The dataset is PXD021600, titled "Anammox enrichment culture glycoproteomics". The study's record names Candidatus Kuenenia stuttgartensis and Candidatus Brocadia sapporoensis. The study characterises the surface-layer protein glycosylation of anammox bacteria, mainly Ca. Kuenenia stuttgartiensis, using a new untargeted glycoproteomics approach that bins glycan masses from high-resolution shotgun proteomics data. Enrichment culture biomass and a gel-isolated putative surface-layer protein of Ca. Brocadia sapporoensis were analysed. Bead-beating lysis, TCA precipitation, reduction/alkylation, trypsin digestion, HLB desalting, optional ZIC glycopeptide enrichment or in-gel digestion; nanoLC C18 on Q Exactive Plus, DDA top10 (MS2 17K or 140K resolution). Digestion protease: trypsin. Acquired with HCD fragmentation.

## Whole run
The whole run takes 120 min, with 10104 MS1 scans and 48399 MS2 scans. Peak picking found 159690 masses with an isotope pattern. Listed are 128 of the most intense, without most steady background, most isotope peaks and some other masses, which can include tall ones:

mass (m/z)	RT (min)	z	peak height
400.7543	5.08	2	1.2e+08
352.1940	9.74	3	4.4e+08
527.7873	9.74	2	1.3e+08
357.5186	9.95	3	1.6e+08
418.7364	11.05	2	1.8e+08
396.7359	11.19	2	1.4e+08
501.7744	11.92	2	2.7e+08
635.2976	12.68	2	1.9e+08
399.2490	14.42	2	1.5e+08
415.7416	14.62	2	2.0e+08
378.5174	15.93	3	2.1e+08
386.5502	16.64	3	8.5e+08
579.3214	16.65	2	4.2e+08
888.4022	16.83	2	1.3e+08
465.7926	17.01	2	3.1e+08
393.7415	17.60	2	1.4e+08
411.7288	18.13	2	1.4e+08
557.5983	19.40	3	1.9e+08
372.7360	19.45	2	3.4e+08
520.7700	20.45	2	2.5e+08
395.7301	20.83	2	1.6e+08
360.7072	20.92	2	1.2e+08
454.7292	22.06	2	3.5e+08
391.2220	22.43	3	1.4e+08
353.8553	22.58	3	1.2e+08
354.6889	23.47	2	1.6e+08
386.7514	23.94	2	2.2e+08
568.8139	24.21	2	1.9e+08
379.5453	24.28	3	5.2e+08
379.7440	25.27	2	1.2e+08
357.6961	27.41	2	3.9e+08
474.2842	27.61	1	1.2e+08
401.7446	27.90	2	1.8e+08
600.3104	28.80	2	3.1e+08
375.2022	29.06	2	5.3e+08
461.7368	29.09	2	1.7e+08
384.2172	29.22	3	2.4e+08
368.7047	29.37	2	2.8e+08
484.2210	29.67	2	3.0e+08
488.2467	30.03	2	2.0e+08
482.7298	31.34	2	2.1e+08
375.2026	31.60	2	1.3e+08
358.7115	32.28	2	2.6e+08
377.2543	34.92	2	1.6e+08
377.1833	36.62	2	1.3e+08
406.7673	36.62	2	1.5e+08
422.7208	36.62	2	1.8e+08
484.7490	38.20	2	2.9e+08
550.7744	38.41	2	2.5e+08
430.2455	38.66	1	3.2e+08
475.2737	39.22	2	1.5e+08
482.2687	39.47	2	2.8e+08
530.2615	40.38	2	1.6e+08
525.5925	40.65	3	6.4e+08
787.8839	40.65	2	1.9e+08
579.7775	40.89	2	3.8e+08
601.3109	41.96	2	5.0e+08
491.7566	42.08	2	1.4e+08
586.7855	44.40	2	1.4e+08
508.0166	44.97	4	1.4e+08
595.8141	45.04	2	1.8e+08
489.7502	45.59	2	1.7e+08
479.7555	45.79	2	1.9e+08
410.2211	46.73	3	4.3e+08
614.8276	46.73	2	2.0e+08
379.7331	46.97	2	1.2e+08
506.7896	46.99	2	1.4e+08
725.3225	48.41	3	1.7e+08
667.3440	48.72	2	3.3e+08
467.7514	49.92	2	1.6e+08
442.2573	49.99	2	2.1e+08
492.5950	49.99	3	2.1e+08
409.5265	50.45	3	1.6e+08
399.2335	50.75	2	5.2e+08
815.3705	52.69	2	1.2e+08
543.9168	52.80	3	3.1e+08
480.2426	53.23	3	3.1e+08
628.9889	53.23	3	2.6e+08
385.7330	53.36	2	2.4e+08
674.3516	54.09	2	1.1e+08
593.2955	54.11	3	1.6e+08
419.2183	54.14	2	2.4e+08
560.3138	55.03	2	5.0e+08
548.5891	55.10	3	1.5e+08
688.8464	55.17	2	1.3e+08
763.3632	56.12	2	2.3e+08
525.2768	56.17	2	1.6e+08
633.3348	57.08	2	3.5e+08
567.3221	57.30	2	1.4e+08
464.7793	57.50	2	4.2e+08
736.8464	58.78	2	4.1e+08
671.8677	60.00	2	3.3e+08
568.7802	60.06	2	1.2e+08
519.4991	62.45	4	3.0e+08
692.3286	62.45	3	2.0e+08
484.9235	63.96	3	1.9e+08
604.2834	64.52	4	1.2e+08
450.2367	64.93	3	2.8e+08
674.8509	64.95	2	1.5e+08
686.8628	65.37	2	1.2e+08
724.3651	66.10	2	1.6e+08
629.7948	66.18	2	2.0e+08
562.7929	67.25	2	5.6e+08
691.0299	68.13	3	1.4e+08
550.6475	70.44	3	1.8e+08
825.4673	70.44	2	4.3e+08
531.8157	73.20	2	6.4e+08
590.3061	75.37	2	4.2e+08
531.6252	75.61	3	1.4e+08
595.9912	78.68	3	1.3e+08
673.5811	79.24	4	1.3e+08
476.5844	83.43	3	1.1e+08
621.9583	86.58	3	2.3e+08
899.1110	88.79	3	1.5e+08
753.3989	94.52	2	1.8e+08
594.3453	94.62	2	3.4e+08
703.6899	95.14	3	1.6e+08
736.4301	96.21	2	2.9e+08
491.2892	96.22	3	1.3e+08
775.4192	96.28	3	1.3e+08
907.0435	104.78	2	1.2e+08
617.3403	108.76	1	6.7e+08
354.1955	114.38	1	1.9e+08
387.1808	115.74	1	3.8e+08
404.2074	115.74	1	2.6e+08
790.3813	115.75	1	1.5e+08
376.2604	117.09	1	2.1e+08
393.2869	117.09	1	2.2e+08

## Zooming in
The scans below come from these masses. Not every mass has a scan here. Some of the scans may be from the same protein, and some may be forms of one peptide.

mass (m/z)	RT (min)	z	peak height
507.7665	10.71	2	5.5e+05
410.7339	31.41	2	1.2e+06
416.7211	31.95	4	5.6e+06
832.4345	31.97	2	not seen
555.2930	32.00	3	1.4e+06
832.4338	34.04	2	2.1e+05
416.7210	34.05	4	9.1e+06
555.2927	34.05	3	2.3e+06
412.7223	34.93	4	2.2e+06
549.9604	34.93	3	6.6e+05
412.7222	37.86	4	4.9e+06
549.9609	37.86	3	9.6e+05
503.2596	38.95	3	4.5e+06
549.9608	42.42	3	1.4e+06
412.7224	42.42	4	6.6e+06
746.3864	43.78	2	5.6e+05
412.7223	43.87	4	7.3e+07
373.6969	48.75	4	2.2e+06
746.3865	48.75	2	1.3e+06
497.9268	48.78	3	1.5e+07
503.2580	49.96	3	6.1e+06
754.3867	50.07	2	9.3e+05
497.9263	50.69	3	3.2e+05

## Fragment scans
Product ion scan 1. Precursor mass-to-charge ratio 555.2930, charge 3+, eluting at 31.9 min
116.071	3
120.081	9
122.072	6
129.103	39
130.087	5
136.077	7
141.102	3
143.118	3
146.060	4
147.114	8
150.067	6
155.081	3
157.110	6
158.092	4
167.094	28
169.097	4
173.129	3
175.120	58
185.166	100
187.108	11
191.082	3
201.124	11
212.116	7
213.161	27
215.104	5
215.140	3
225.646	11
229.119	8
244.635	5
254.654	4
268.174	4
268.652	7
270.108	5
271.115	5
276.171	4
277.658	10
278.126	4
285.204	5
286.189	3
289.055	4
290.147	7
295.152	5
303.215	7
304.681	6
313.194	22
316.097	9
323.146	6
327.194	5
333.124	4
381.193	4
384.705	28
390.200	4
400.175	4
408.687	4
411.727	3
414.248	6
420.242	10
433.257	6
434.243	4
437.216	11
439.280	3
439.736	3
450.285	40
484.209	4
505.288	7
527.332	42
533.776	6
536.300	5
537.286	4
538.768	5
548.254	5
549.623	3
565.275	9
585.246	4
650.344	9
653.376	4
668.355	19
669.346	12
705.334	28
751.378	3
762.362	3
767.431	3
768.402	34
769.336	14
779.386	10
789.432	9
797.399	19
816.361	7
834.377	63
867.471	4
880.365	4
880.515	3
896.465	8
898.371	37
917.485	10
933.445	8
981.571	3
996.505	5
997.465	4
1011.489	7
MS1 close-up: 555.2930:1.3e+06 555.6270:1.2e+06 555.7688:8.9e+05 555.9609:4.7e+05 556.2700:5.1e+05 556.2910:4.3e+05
Ion assignments: y1 +R = 175.120 | y2 +K = 303.215 | y3 +F = 450.285 | y3++ = 225.646 | y4 +W[+31.9898] = 668.355 | y5 +E = 797.399 | y6 +V = 896.465 | y7 +D = 1011.489 | b2 +RK = 285.204 | b4 +PG = 439.280 | b5++ +D = 277.658 | b6 +V = 653.376 | b6++ = 327.194 | b7 +D = 768.402 | b7++ = 384.705 | b8 +V = 867.471 | b8++ = 434.243 | b9 +E = 996.505 | y1-H2O = 157.110 | y1-NH3 = 158.092 | y2-NH3 = 286.189 | y3-NH3 = 433.257 | y4-H2O = 650.344 | y5-H2O = 779.386 | y5-H2O++ = 390.200 | y6-H2O++ = 439.736 | b5-H2O = 536.300 | b5-NH3 = 537.286 | b5-H2O++ = 268.652 | b7-NH3 = 751.378 | int(PGD) = 270.108 | int(PGDVD) = 484.209 | imm. F = 120.081
Best hit: RKPGDVDVEW[+31.9898]FKR [90%]
Source protein: Hydroxylamine oxidoreductase (hao, Q1PX48, Kuenenia stuttgartiensis)

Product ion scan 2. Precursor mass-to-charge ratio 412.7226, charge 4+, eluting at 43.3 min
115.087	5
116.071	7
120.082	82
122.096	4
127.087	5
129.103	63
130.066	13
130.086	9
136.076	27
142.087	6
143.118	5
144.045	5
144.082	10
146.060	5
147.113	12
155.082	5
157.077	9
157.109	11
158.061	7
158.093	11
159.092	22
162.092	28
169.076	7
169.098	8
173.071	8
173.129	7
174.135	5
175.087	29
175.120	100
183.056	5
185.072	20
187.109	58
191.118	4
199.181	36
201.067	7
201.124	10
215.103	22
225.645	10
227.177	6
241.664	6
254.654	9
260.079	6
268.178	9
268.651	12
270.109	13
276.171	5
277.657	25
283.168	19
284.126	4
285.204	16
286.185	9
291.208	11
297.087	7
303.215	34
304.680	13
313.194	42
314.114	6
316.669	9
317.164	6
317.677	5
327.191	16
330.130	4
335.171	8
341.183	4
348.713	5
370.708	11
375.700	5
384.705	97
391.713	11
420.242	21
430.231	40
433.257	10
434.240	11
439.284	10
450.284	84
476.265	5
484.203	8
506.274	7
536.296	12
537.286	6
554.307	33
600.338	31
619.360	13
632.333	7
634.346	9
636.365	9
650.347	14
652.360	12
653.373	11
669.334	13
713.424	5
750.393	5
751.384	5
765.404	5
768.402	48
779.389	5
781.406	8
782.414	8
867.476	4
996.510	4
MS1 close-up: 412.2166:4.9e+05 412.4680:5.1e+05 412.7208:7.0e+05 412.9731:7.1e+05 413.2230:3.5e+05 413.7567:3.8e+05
Relative to scan 1, the neutral mass is about 16.00 Da lighter. Recurring here: scan 1's b7++, b8, b8++, b9, y1, y2, y3 and y3++. Moved by the same mass: scan 1's y4 to 652.360, y5 to 781.406.
Ion assignments: y1 +R = 175.120 | y2 +K = 303.215 | y3 +F = 450.284 | y3++ = 225.645 | y4 +W[+15.9949] = 652.360 | y5 +E = 781.406 | b2 +RK = 285.204 | b5 +PGD = 554.307 | b5++ = 277.657 | b6 +V = 653.373 | b6++ = 327.191 | b7 +D = 768.402 | b7++ = 384.705 | b8 +V = 867.476 | b8++ = 434.240 | b9 +E = 996.510 | y1-H2O = 157.109 | y1-NH3 = 158.093 | y2-NH3 = 286.185 | y3-NH3 = 433.257 | y4-H2O = 634.346 | b2-NH3 = 268.178 | b5-H2O = 536.296 | b5-NH3 = 537.286 | b5-H2O++ = 268.651 | b7-H2O = 750.393 | b7-H2O++ = 375.700 | int(PG-CO) = 127.087 | int(PG) = 155.082 | int(DV-CO) = 187.109 | int(DV) = 215.103 | int(PGD) = 270.109 | int(FK) = 276.171 | int(DVD) = 330.130 | int(PGDVD) = 484.203 | imm. F = 120.082 | imm. W = 159.092 | y5 isotope = 782.414
Best hit: RKPGDVDVEW[+15.9949]FKR [90%]
Source protein: Hydroxylamine oxidoreductase (hao, Q1PX48, Kuenenia stuttgartiensis)

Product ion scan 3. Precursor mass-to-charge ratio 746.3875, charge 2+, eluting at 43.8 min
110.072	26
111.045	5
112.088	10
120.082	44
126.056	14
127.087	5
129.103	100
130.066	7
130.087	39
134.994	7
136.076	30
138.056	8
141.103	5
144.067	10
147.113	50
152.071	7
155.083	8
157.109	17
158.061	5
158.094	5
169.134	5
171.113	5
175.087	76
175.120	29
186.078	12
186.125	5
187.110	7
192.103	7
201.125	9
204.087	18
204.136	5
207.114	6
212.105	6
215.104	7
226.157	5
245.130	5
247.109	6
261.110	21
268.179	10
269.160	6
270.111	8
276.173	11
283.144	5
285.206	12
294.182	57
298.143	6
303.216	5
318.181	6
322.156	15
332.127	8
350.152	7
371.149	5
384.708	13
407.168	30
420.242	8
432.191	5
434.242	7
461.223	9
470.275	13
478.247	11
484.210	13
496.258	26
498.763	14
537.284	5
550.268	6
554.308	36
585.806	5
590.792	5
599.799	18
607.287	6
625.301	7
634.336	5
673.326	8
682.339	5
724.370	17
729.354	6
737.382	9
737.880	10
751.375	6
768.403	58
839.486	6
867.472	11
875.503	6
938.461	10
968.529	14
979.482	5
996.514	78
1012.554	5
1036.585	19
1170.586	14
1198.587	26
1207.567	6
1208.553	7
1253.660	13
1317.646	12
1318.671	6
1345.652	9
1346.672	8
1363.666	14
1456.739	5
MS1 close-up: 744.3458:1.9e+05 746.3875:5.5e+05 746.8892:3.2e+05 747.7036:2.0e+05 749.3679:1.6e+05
Against scan 2, this peptide measures about 156.10 Da lighter. Recurring here: scan 2's b2, b5, b7, b7++, b8, b8++ and b9. Moved by the same mass: that scan's y2 to 147.113 (y1 here), y3 to 294.182 (y2 here), y4 to 496.258 (y3 here), y5 to 625.301 (y4 here).
Ion assignments: y1 +K = 147.113 | y2 +F = 294.182 | y3 +W[+15.9949] = 496.258 | y4 +E = 625.301 | y5 +V = 724.370 | y7 +VD = 938.461 | y10 +PGD = 1207.567 | b2 +RK = 285.206 | b5 +PGD = 554.308 | b7 +VD = 768.403 | b7++ = 384.708 | b8 +V = 867.472 | b8++ = 434.242 | b9 +E = 996.514 | b9++ = 498.763 | b10 +W[+15.9949] = 1198.587 | b10++ = 599.799 | b11 +F = 1345.652 | y1-H2O = 129.103 | y1-NH3 = 130.087 | y2-H2O = 276.173 | y3-H2O = 478.247 | y4-H2O = 607.287 | y7-NH3++ = 461.223 | y11-H2O = 1317.646 | b2-NH3 = 268.179 | b5-NH3 = 537.284 | b7-NH3 = 751.375 | b9-NH3 = 979.482 | b10-H2O++ = 590.792 | p-H2O++ = 737.382 | p-NH3++ = 737.880 | int(PG-CO) = 127.087 | int(PG) = 155.083 | int(DV-CO) = 187.110 | int(DV) = 215.104 | int(KP) = 226.157 | int(PGD) = 270.111 | int(W[+15.9949]F-CO) = 322.156 | int(EW[+15.9949]) = 332.127 | int(W[+15.9949]F) = 350.152 | imm. R-NH3 = 112.088 | imm. F = 120.082
Best hit: RKPGDVDVEW[+15.9949]FK [90%]
Source protein: Hydroxylamine oxidoreductase (hao, Q1PX48, Kuenenia stuttgartiensis)

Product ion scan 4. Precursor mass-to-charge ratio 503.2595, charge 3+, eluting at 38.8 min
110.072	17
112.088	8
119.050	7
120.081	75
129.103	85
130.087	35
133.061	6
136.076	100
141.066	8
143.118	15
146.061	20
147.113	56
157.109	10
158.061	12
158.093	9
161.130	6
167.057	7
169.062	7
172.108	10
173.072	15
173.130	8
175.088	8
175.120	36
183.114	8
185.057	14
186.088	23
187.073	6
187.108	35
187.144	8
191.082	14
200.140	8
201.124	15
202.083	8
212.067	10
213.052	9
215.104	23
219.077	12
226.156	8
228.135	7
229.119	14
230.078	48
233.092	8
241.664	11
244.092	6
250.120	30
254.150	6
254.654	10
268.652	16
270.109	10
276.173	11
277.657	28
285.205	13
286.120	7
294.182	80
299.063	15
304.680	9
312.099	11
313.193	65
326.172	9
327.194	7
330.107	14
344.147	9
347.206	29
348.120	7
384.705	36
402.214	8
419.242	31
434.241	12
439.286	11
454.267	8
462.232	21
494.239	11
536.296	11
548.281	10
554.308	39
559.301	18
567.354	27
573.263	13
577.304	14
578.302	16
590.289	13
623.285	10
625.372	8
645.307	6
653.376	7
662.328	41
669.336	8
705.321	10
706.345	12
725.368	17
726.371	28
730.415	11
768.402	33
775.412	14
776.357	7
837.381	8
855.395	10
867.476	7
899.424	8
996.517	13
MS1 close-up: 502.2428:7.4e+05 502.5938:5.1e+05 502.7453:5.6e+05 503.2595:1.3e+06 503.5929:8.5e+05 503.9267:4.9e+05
Relative to scan 1, the neutral mass is about 156.10 Da lighter. Shared peaks include that scan's b5++, b6, b6++, b7, b7++, b8, b8++ and b9. Shifted by that mass: scan 1's y2 to 147.113 (y1 here), y3 to 294.182 (y2 here), y7 to 855.395 (y6 here).
Ion assignments: y1 +K = 147.113 | y2 +F = 294.182 | y6 = 855.395 | b2 +RK = 285.205 | b5 +PGD = 554.308 | b5++ = 277.657 | b6 +V = 653.376 | b6++ = 327.194 | b7 +D = 768.402 | b7++ = 384.705 | b8 +V = 867.476 | b8++ = 434.241 | b9 +E = 996.517 | y1-H2O = 129.103 | y1-NH3 = 130.087 | y2-H2O = 276.173 | y3-H2O = 494.239 | y4-H2O = 623.285 | y6-H2O = 837.381 | b5-H2O = 536.296 | b5-H2O++ = 268.652 | int(PGD) = 270.109 | int(DVE) = 344.147 | imm. R-NH3 = 112.088 | imm. F = 120.081
Best hit: RKPGDVDVEW[+31.9898]FK [90%]
Source protein: Hydroxylamine oxidoreductase (hao, Q1PX48, Kuenenia stuttgartiensis)

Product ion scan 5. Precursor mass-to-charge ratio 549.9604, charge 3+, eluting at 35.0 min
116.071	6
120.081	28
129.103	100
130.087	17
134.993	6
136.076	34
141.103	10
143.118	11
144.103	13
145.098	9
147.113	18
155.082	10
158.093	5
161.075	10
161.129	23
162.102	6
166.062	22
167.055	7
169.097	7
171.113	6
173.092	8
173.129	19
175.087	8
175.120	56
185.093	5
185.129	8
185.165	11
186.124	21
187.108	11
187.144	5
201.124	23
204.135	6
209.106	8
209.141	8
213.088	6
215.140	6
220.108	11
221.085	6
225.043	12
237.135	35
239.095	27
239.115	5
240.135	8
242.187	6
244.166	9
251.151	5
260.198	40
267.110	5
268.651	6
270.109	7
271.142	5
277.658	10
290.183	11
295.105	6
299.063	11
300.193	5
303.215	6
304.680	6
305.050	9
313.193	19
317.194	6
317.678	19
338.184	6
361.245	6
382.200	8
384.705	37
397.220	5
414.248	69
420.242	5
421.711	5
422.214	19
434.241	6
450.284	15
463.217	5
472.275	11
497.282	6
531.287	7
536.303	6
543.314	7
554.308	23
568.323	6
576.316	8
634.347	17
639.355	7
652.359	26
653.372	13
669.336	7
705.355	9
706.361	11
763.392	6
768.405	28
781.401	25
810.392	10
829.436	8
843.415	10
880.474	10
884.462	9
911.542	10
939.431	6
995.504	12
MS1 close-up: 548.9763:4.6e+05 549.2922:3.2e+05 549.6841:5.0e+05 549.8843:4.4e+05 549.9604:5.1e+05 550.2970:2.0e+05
Same neutral mass as scan 2, at another charge, but 8 min earlier. Shared peaks include that scan's b7, b7++, b8++, y1, y2, y3, y4 and y5.
Ion assignments: y1 +R = 175.120 | y2 +K = 303.215 | y3 +F = 450.284 | y4 +W[+15.9949] = 652.359 | y5 +E = 781.401 | y6 +V = 880.474 | y7 +D = 995.504 | b5 = 554.308 | b5++ = 277.658 | b6 +V = 653.372 | b7 +D = 768.405 | b7++ = 384.705 | b8++ +V = 434.241 | y1-NH3 = 158.093 | y4-H2O = 634.347 | y5-H2O = 763.392 | y5-H2O++ = 382.200 | b5-H2O++ = 268.651 | int(PGD) = 270.109 | imm. F = 120.081
Best hit: RKPGDVDVEW[+15.9949]FKR [90%]
Source protein: Hydroxylamine oxidoreductase (hao, Q1PX48, Kuenenia stuttgartiensis)

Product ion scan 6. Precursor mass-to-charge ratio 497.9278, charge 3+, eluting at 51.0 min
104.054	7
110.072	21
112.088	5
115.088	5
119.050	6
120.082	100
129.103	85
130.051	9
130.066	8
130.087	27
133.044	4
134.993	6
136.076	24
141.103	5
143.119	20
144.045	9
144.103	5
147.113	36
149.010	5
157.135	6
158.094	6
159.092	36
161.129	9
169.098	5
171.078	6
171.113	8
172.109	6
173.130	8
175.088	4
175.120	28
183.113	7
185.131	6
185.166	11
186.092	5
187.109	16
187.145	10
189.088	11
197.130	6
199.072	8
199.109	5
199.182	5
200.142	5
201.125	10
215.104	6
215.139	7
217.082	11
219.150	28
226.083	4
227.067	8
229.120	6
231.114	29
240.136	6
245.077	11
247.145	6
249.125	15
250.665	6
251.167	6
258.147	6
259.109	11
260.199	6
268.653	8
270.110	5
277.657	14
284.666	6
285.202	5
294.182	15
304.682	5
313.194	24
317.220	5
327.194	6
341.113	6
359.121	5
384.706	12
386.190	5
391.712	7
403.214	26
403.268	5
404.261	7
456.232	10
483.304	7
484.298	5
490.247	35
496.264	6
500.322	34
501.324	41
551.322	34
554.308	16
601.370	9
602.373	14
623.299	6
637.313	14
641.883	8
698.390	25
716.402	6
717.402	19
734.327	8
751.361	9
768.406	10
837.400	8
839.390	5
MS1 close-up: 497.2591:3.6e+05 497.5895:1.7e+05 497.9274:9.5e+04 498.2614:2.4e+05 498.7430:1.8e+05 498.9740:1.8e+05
The same neutral mass as scan 3, in a different charge state, but 7 min later. Recurring here: scan 3's b2, b5, b7, b7++, y1, y2 and y3.
Ion assignments: y1 +K = 147.113 | y2 +F = 294.182 | y3 +W[+15.9949] = 496.264 | y6 +DVE = 839.390 | b2 +RK = 285.202 | b5 +PGD = 554.308 | b5++ = 277.657 | b6++ +V = 327.194 | b7 +D = 768.406 | b7++ = 384.706 | y1-H2O = 129.103 | y1-NH3 = 130.087 | b5-H2O++ = 268.653 | b9-NH3++ = 490.247 | int(PGD) = 270.110 | imm. R-NH3 = 112.088 | imm. F = 120.082 | imm. W = 159.092
Best hit: RKPGDVDVEW[+15.9949]FK [90%]
Source protein: Hydroxylamine oxidoreductase (hao, Q1PX48, Kuenenia stuttgartiensis)

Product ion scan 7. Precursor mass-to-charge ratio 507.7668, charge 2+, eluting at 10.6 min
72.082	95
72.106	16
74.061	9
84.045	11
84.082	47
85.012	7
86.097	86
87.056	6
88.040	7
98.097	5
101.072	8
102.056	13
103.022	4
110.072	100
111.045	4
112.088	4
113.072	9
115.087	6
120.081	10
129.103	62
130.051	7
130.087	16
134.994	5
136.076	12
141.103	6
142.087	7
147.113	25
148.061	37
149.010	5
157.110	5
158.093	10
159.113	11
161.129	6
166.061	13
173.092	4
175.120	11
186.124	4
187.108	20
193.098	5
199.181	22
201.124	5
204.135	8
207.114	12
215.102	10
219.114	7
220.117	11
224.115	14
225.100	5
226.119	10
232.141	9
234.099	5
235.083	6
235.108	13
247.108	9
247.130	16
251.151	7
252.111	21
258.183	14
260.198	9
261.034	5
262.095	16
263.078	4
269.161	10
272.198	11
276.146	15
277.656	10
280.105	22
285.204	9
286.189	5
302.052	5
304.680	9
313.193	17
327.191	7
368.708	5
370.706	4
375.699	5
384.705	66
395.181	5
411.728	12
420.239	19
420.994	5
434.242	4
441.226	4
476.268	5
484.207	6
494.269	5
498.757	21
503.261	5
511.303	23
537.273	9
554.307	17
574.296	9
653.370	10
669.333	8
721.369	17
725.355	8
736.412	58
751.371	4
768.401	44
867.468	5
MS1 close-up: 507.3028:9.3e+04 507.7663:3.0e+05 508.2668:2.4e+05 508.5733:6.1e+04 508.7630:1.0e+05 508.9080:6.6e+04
Relative to scan 3, the neutral mass is about 477.24 Da lighter. The peaks in common include scan 3's b2, b5, b7, b7++, b8 and b8++. Moved by the same mass: scan 3's y4 to 148.061 (y1 here), y5 to 247.130 (y2 here).
Ion assignments: y1 +E = 148.061 | y2 +V = 247.130 | b2 +RK = 285.204 | b5 +PGD = 554.307 | b5++ = 277.656 | b6 +V = 653.370 | b6++ = 327.191 | b7 +D = 768.401 | b7++ = 384.705 | b8 +V = 867.468 | b8++ = 434.242 | y1-H2O = 130.051 | b7-NH3 = 751.371 | b7-H2O++ = 375.699 | p-H2O++ = 498.757 | int(PGDVD) = 484.207 | imm. V = 72.082 | imm. E-H2O = 84.045 | imm. K-NH3 = 84.082 | imm. D = 88.040 | imm. E = 102.056 | imm. R-NH3 = 112.088
Best hit: RKPGDVDVE [95%]
Source protein: Hydroxylamine oxidoreductase (hao, Q1PX48, Kuenenia stuttgartiensis)

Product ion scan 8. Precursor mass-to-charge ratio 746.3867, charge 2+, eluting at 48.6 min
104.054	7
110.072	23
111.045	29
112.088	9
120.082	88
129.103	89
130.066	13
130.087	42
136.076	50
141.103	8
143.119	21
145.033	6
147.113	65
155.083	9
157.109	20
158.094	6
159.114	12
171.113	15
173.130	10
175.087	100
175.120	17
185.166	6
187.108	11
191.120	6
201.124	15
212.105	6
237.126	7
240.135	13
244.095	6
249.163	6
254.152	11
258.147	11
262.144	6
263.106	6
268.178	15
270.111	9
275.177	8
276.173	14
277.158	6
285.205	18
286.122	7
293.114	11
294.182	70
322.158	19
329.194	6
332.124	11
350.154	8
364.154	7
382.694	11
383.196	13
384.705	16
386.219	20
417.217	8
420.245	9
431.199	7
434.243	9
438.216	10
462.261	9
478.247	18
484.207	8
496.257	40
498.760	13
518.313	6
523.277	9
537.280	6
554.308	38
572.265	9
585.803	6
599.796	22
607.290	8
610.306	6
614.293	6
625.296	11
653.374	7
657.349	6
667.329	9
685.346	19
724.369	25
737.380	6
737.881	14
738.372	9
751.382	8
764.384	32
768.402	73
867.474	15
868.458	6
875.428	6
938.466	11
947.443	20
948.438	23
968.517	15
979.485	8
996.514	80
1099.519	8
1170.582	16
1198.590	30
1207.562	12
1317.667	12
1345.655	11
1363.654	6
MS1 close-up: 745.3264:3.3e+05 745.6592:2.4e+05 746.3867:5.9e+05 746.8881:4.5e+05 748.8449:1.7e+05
Same precursor as scan 3, but 5 min later. Recurring here: scan 3's b11, y1, y2, y3, y4, y5, y7 and y10.
Ion assignments: y1 +K = 147.113 | y2 +F = 294.182 | y3 +W[+15.9949] = 496.257 | y4 +E = 625.296 | y5 +V = 724.369 | y7 +VD = 938.466 | y10 +PGD = 1207.562 | b2 +RK = 285.205 | b5 +PGD = 554.308 | b6 +V = 653.374 | b7 +D = 768.402 | b7++ = 384.705 | b8 +V = 867.474 | b8++ = 434.243 | b9 +E = 996.514 | b9++ = 498.760 | b10 +W[+15.9949] = 1198.590 | b10++ = 599.796 | b11 +F = 1345.655 | y1-H2O = 129.103 | y1-NH3 = 130.087 | y2-H2O = 276.173 | y2-NH3 = 277.158 | y3-H2O = 478.247 | y4-H2O = 607.290 | b2-NH3 = 268.178 | b5-NH3 = 537.280 | b7-NH3 = 751.382 | b9-NH3 = 979.485 | a9 = 968.517 | a11 = 1317.667 | p-H2O++ = 737.380 | int(PG) = 155.083 | int(PGD) = 270.111 | int(W[+15.9949]F-CO) = 322.158 | int(EW[+15.9949]) = 332.124 | int(W[+15.9949]F) = 350.154 | int(PGDVD) = 484.207 | imm. R-NH3 = 112.088 | imm. F = 120.082
Best hit: RKPGDVDVEW[+15.9949]FK [90%]
Source protein: Hydroxylamine oxidoreductase (hao, Q1PX48, Kuenenia stuttgartiensis)

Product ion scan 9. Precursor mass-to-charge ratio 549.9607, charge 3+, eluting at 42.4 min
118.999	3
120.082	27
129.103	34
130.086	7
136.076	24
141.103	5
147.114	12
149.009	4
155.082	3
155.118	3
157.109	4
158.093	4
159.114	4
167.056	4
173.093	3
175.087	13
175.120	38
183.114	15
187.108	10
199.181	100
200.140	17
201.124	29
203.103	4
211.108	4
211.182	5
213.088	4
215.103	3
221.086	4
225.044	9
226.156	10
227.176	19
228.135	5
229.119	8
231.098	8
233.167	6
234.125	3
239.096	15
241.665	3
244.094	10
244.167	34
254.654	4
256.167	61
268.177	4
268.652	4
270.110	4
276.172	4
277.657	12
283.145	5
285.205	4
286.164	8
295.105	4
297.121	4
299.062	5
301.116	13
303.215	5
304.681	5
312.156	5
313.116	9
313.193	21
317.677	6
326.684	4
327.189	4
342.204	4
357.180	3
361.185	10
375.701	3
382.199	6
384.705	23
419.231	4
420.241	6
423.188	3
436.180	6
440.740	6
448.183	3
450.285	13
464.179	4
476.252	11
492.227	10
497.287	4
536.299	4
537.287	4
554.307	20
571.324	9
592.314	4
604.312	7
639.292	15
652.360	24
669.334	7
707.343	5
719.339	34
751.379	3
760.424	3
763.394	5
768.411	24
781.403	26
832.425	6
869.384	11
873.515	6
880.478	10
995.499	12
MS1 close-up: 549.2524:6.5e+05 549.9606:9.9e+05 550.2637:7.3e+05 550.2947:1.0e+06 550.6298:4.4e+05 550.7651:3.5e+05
The same precursor as scan 5, but 7 min later. Shared peaks include that scan's b7++, y1, y2, y3, y4, y5, y6 and y7.
Ion assignments: y1 +R = 175.120 | y2 +K = 303.215 | y3 +F = 450.285 | y4 +W[+15.9949] = 652.360 | y4++ = 326.684 | y5 +E = 781.403 | y6 +V = 880.478 | y6++ = 440.740 | y7 +D = 995.499 | b2 +RK = 285.205 | b5 +PGD = 554.307 | b5++ = 277.657 | b6++ +V = 327.189 | b7 +D = 768.411 | b7++ = 384.705 | y1-H2O = 157.109 | y1-NH3 = 158.093 | y5-H2O = 763.394 | y5-H2O++ = 382.199 | b2-NH3 = 268.177 | b5-H2O = 536.299 | b5-H2O++ = 268.652 | b7-NH3 = 751.379 | b7-H2O++ = 375.701 | int(PGD) = 270.110 | imm. F = 120.082
Best hit: RKPGDVDVEW[+15.9949]FKR [90%]
Source protein: Hydroxylamine oxidoreductase (hao, Q1PX48, Kuenenia stuttgartiensis)

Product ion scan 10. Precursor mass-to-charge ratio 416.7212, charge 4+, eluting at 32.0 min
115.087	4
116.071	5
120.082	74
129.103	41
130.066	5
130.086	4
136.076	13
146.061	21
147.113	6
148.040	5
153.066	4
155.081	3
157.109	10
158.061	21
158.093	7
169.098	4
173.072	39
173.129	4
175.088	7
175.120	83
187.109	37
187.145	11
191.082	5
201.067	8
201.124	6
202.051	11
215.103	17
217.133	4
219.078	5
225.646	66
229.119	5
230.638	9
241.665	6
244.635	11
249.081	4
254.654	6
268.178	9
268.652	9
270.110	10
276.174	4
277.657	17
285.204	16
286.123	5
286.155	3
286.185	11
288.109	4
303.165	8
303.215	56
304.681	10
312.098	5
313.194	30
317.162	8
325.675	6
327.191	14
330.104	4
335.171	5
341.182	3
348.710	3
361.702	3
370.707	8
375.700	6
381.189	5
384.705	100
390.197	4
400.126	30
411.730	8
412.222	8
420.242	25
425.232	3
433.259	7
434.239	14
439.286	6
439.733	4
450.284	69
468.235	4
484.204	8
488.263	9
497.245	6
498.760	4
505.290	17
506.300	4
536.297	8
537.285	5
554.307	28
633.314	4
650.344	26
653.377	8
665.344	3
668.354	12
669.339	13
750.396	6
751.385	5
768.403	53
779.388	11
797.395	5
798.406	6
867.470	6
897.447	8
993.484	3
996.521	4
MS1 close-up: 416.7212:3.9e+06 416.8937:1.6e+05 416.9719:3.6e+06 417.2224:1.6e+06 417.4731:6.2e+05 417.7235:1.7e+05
The same neutral mass as scan 1, in a different charge state and at about the same time. Recurring here: that scan's b8++, b9, y1, y2, y3, y3++, y4 and y5.
Ion assignments: y1 +R = 175.120 | y2 +K = 303.215 | y3 +F = 450.284 | y3++ = 225.646 | y4 +W[+31.9898] = 668.354 | y5 +E = 797.395 | b2 +RK = 285.204 | b5 +PGD = 554.307 | b5++ = 277.657 | b6 +V = 653.377 | b6++ = 327.191 | b7 +D = 768.403 | b7++ = 384.705 | b8 +V = 867.470 | b8++ = 434.239 | b9 +E = 996.521 | b9++ = 498.760 | y1-H2O = 157.109 | y1-NH3 = 158.093 | y2-NH3 = 286.185 | y3-NH3 = 433.259 | y3-NH3++ = 217.133 | y4-H2O = 650.344 | y5-H2O = 779.388 | y5-H2O++ = 390.197 | y6-H2O++ = 439.733 | y7-H2O = 993.484 | b2-NH3 = 268.178 | b5-H2O = 536.297 | b5-NH3 = 537.285 | b5-H2O++ = 268.652 | b7-H2O = 750.396 | b7-H2O++ = 375.700 | b8-H2O++ = 425.232 | p-H2O++++ = 412.222 | int(PG) = 155.081 | int(DV-CO) = 187.109 | int(VE-CO) = 201.124 | int(DV) = 215.103 | int(VE) = 229.119 | int(PGD) = 270.110 | int(FK) = 276.174 | int(PGDVD) = 484.204 | imm. F = 120.082
Best hit: RKPGDVDVEW[+31.9898]FKR [90%]
Source protein: Hydroxylamine oxidoreductase (hao, Q1PX48, Kuenenia stuttgartiensis)

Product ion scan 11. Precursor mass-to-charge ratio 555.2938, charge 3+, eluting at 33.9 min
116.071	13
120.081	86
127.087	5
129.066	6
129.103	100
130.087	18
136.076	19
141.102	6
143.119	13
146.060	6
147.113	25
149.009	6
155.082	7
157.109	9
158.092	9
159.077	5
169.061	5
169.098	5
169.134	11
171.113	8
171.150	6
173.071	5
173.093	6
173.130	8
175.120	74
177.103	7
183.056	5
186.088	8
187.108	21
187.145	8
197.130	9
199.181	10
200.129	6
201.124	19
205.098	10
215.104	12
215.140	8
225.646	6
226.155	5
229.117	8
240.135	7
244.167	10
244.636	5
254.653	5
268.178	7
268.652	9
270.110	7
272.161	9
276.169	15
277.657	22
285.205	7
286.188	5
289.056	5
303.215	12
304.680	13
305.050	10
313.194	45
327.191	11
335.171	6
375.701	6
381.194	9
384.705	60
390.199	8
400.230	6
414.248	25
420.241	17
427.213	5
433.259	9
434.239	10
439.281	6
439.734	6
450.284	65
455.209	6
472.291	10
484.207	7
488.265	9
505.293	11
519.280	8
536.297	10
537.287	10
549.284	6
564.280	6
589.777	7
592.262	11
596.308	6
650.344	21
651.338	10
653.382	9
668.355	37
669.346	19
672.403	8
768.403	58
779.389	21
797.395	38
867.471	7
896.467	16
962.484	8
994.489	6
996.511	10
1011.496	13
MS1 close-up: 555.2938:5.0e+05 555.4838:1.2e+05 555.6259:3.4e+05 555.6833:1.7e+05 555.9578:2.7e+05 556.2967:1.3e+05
The same precursor as scan 1, but 2 min later. Shared peaks include that scan's y1, y2, y3, y3++, y4, y5, y6 and y7.
Ion assignments: y1 +R = 175.120 | y2 +K = 303.215 | y3 +F = 450.284 | y3++ = 225.646 | y4 +W[+31.9898] = 668.355 | y5 +E = 797.395 | y6 +V = 896.467 | y7 +D = 1011.496 | b2 +RK = 285.205 | b4 +PG = 439.281 | b5++ +D = 277.657 | b6 +V = 653.382 | b6++ = 327.191 | b7 +D = 768.403 | b7++ = 384.705 | b8 +V = 867.471 | b8++ = 434.239 | b9 +E = 996.511 | y1-H2O = 157.109 | y1-NH3 = 158.092 | y2-NH3 = 286.188 | y3-NH3 = 433.259 | y4-H2O = 650.344 | y5-H2O = 779.389 | y5-H2O++ = 390.199 | y6-H2O++ = 439.734 | b2-NH3 = 268.178 | b5-H2O = 536.297 | b5-H2O++ = 268.652 | b7-H2O++ = 375.701 | p-H2O+++ = 549.284 | int(PG-CO) = 127.087 | int(PG) = 155.082 | int(DV-CO) = 187.108 | int(VE-CO) = 201.124 | int(DV) = 215.104 | int(KP) = 226.155 | int(VE) = 229.117 | int(PGD) = 270.110 | int(PGDVD) = 484.207 | imm. F = 120.081
Best hit: RKPGDVDVEW[+31.9898]FKR [90%]
Source protein: Hydroxylamine oxidoreductase (hao, Q1PX48, Kuenenia stuttgartiensis)

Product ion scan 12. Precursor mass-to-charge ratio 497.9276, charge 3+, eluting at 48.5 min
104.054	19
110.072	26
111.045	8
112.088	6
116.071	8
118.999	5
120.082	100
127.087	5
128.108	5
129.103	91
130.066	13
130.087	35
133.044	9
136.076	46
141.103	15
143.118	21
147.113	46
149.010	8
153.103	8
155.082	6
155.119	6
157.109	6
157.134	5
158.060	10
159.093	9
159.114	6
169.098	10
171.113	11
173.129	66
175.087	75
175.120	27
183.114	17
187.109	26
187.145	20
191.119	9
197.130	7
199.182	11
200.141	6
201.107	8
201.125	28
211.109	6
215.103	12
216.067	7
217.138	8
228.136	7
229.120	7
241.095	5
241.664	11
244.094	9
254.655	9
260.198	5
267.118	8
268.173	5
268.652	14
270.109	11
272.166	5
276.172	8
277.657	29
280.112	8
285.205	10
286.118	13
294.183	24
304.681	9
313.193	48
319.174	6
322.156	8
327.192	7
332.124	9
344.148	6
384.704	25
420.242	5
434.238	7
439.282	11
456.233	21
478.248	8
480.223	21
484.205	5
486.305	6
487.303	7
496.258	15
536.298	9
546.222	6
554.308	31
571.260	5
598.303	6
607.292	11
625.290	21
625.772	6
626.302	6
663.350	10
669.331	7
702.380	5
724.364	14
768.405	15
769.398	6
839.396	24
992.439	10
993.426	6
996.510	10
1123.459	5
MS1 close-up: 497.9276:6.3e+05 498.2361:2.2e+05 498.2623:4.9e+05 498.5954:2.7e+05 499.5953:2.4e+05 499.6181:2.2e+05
The same neutral mass as scan 3, at another charge, but 5 min later. Shared peaks include that scan's b7, b7++, b8++, b9, y1, y2, y3 and y5.
Ion assignments: y1 +K = 147.113 | y2 +F = 294.183 | y3 +W[+15.9949] = 496.258 | y5 +VE = 724.364 | y6 +D = 839.396 | b2 +RK = 285.205 | b4 +PG = 439.282 | b5 +D = 554.308 | b5++ = 277.657 | b6++ +V = 327.192 | b7 +D = 768.405 | b7++ = 384.704 | b8++ +V = 434.238 | b9 +E = 996.510 | y1-H2O = 129.103 | y1-NH3 = 130.087 | y2-H2O = 276.172 | y3-H2O = 478.248 | y4-H2O = 607.292 | b2-NH3 = 268.173 | b5-H2O = 536.298 | b5-H2O++ = 268.652 | int(PGD) = 270.109 | int(DVE) = 344.148 | int(PGDVD) = 484.205 | int(DVEW[+15.9949]) = 546.222 | imm. R-NH3 = 112.088 | imm. F = 120.082 | imm. W = 159.093
Best hit: RKPGDVDVEW[+15.9949]FK [90%]
Source protein: Hydroxylamine oxidoreductase (hao, Q1PX48, Kuenenia stuttgartiensis)

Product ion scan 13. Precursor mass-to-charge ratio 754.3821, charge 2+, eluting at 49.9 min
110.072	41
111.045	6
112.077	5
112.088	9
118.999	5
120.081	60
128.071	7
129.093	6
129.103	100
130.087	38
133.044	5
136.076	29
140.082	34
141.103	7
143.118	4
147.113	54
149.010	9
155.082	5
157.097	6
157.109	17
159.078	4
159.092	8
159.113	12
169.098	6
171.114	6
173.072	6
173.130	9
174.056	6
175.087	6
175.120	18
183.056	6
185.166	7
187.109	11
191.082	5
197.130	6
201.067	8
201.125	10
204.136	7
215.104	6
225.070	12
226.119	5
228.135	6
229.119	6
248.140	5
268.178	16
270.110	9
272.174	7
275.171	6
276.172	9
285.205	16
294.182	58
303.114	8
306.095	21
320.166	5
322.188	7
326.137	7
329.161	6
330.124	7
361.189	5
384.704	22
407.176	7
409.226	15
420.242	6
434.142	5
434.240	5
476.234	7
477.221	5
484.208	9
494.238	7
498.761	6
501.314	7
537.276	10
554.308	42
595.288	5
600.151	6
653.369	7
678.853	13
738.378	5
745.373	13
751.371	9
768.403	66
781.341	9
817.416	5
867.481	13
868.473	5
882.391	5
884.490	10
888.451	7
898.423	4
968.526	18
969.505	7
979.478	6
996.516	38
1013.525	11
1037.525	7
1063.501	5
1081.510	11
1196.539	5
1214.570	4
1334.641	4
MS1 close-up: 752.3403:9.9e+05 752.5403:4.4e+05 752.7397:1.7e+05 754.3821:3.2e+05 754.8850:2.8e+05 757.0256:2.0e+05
Same neutral mass as scan 4, at another charge, but 11 min later. Shared peaks include that scan's b6, b7, b7++, b8, b8++, b9, y1 and y2.
Ion assignments: y1 +K = 147.113 | y2 +F = 294.182 | b2 +RK = 285.205 | b5 +PGD = 554.308 | b6 +V = 653.369 | b7 +D = 768.403 | b7++ = 384.704 | b8 +V = 867.481 | b8++ = 434.240 | b9 +E = 996.516 | b9++ = 498.761 | y1-H2O = 129.103 | y1-NH3 = 130.087 | y2-H2O = 276.172 | y3-H2O = 494.238 | y11-NH3 = 1334.641 | b2-NH3 = 268.178 | b5-NH3 = 537.276 | b7-NH3 = 751.371 | b9-NH3 = 979.478 | a9 = 968.526 | p-H2O++ = 745.373 | int(PGD) = 270.110 | int(PGDVD) = 484.208 | imm. R-NH3 = 112.088 | imm. F = 120.081 | imm. W = 159.092
Best hit: RKPGDVDVEW[+31.9898]FK [90%]
Source protein: Hydroxylamine oxidoreductase (hao, Q1PX48, Kuenenia stuttgartiensis)

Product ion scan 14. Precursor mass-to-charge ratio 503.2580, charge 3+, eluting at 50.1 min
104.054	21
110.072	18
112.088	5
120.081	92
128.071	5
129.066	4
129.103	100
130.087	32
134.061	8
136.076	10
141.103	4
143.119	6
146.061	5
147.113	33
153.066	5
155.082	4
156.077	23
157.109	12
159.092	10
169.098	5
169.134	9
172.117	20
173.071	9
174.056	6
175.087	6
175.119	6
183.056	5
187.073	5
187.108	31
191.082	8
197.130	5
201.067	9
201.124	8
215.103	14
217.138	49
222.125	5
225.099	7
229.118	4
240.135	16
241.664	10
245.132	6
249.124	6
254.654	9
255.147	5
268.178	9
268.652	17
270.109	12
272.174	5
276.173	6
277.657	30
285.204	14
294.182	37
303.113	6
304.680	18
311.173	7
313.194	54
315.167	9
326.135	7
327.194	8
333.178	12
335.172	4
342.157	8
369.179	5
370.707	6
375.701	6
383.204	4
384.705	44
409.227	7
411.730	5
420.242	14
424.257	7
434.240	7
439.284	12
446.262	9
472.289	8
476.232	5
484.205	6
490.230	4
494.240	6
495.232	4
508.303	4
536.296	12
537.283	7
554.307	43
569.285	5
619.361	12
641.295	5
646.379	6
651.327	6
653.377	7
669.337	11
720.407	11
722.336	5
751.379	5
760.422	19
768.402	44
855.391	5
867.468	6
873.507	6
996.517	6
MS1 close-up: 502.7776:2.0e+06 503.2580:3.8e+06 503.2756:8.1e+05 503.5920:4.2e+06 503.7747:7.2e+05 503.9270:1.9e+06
The same neutral mass as scan 13, at another charge and at about the same time. Shared peaks include that scan's b6, b7, b7++, b8, b8++, b9, y1 and y2.
Ion assignments: y1 +K = 147.113 | y2 +F = 294.182 | y4 +EW[+31.9898] = 641.295 | y6 +DV = 855.391 | b2 +RK = 285.204 | b4 +PG = 439.284 | b5 +D = 554.307 | b5++ = 277.657 | b6 +V = 653.377 | b6++ = 327.194 | b7 +D = 768.402 | b7++ = 384.705 | b8 +V = 867.468 | b8++ = 434.240 | b9 +E = 996.517 | y1-H2O = 129.103 | y1-NH3 = 130.087 | y2-H2O = 276.173 | y3-H2O = 494.240 | b2-NH3 = 268.178 | b5-H2O = 536.296 | b5-NH3 = 537.283 | b5-H2O++ = 268.652 | b7-NH3 = 751.379 | b7-H2O++ = 375.701 | int(PGD) = 270.109 | int(PGDV) = 369.179 | int(PGDVD) = 484.205 | imm. R-NH3 = 112.088 | imm. F = 120.081 | imm. W = 159.092
Best hit: RKPGDVDVEW[+31.9898]FK [90%]
Source protein: Hydroxylamine oxidoreductase (hao, Q1PX48, Kuenenia stuttgartiensis)

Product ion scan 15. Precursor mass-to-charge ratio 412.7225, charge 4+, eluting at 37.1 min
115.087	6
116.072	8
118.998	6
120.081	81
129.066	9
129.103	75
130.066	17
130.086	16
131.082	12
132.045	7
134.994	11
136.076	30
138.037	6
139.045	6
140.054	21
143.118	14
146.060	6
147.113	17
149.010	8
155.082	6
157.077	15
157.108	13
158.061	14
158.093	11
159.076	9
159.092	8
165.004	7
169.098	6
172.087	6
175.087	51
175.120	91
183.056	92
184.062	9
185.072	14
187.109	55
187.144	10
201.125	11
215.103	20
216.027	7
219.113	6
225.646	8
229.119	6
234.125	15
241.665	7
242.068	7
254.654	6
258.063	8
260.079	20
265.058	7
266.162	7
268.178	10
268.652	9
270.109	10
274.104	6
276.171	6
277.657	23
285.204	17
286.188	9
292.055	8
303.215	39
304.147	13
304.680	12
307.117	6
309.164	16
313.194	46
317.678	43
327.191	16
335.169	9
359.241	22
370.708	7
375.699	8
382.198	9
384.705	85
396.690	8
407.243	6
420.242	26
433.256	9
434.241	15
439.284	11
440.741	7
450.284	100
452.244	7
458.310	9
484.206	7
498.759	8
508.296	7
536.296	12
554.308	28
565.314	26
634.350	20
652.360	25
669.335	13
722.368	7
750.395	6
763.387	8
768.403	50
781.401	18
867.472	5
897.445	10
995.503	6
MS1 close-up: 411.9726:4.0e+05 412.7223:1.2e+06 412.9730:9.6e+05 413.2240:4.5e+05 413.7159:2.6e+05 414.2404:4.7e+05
Same precursor as scan 2, but 6 min earlier. Shared peaks include that scan's b8, b8++, y1, y2, y3, y3++, y4 and y5.
Ion assignments: y1 +R = 175.120 | y2 +K = 303.215 | y3 +F = 450.284 | y3++ = 225.646 | y4 +W[+15.9949] = 652.360 | y5 +E = 781.401 | y6++ +V = 440.741 | y7 +D = 995.503 | b2 +RK = 285.204 | b4 +PG = 439.284 | b5 +D = 554.308 | b5++ = 277.657 | b6++ +V = 327.191 | b7 +D = 768.403 | b7++ = 384.705 | b8 +V = 867.472 | b8++ = 434.241 | b9++ +E = 498.759 | y1-H2O = 157.108 | y1-NH3 = 158.093 | y2-NH3 = 286.188 | y3-NH3 = 433.256 | y4-H2O = 634.350 | y5-H2O = 763.387 | y5-H2O++ = 382.198 | b2-NH3 = 268.178 | b5-H2O = 536.296 | b5-H2O++ = 268.652 | b7-H2O = 750.395 | b7-H2O++ = 375.699 | int(PG) = 155.082 | int(DV-CO) = 187.109 | int(VE-CO) = 201.125 | int(DV) = 215.103 | int(VE) = 229.119 | int(PGD) = 270.109 | int(FK) = 276.171 | int(PGDVD) = 484.206 | imm. F = 120.081 | imm. W = 159.092
Best hit: RKPGDVDVEW[+15.9949]FKR [90%]
Source protein: Hydroxylamine oxidoreductase (hao, Q1PX48, Kuenenia stuttgartiensis)

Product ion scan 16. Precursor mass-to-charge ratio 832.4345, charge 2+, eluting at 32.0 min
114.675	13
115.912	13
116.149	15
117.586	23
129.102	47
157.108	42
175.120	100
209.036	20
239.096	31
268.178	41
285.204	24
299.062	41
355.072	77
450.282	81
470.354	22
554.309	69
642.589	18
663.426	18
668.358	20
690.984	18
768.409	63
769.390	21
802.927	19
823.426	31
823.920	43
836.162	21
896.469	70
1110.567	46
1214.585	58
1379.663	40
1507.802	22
Same neutral mass as scan 10, at another charge and at about the same time. Shared peaks include scan 10's b2, b5, b7, y1, y3 and y4.
Ion assignments: y1 +R = 175.120 | y3 +FK = 450.282 | y4 +W[+31.9898] = 668.358 | y6 +VE = 896.469 | y8 +VD = 1110.567 | y11 +PGD = 1379.663 | b2 +RK = 285.204 | b5 +PGD = 554.309 | b7 +VD = 768.409 | b10 +VEW[+31.9898] = 1214.585 | y1-H2O = 157.108 | b2-NH3 = 268.178 | p-H2O++ = 823.426 | p-NH3++ = 823.920
Best hit: RKPGDVDVEW[+31.9898]FKR [90%]
Source protein: Hydroxylamine oxidoreductase (hao, Q1PX48, Kuenenia stuttgartiensis)

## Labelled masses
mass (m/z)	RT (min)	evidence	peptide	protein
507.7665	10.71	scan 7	RKPGDVDVE	hao
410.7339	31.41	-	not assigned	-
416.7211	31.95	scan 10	RKPGDVDVEW[+31.9898]FKR	hao
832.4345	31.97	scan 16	RKPGDVDVEW[+31.9898]FKR	hao
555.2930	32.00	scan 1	RKPGDVDVEW[+31.9898]FKR	hao
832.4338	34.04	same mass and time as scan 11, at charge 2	RKPGDVDVEW[+31.9898]FKR	hao
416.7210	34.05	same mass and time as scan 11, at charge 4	RKPGDVDVEW[+31.9898]FKR	hao
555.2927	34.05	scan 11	RKPGDVDVEW[+31.9898]FKR	hao
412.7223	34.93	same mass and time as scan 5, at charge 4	RKPGDVDVEW[+15.9949]FKR	hao
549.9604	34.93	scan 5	RKPGDVDVEW[+15.9949]FKR	hao
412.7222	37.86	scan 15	RKPGDVDVEW[+15.9949]FKR	hao
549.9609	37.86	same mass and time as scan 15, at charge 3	RKPGDVDVEW[+15.9949]FKR	hao
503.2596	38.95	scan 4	RKPGDVDVEW[+31.9898]FK	hao
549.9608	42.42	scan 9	RKPGDVDVEW[+15.9949]FKR	hao
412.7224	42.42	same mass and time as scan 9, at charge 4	RKPGDVDVEW[+15.9949]FKR	hao
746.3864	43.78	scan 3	RKPGDVDVEW[+15.9949]FK	hao
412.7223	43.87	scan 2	RKPGDVDVEW[+15.9949]FKR	hao
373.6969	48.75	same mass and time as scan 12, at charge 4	RKPGDVDVEW[+15.9949]FK	hao
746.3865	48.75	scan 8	RKPGDVDVEW[+15.9949]FK	hao
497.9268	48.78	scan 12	RKPGDVDVEW[+15.9949]FK	hao
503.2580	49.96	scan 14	RKPGDVDVEW[+31.9898]FK	hao
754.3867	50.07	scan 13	RKPGDVDVEW[+31.9898]FK	hao
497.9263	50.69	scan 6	RKPGDVDVEW[+15.9949]FK	hao

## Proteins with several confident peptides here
- Scans 1, 2, 3, 4, 5, 6, 7, 8, 9, 10, 11, 12, 13, 14, 15 and 16: 3 peptides of Hydroxylamine oxidoreductase (hao, Q1PX48, Kuenenia stuttgartiensis). These scans cover residues 507-519 of its 536 residues.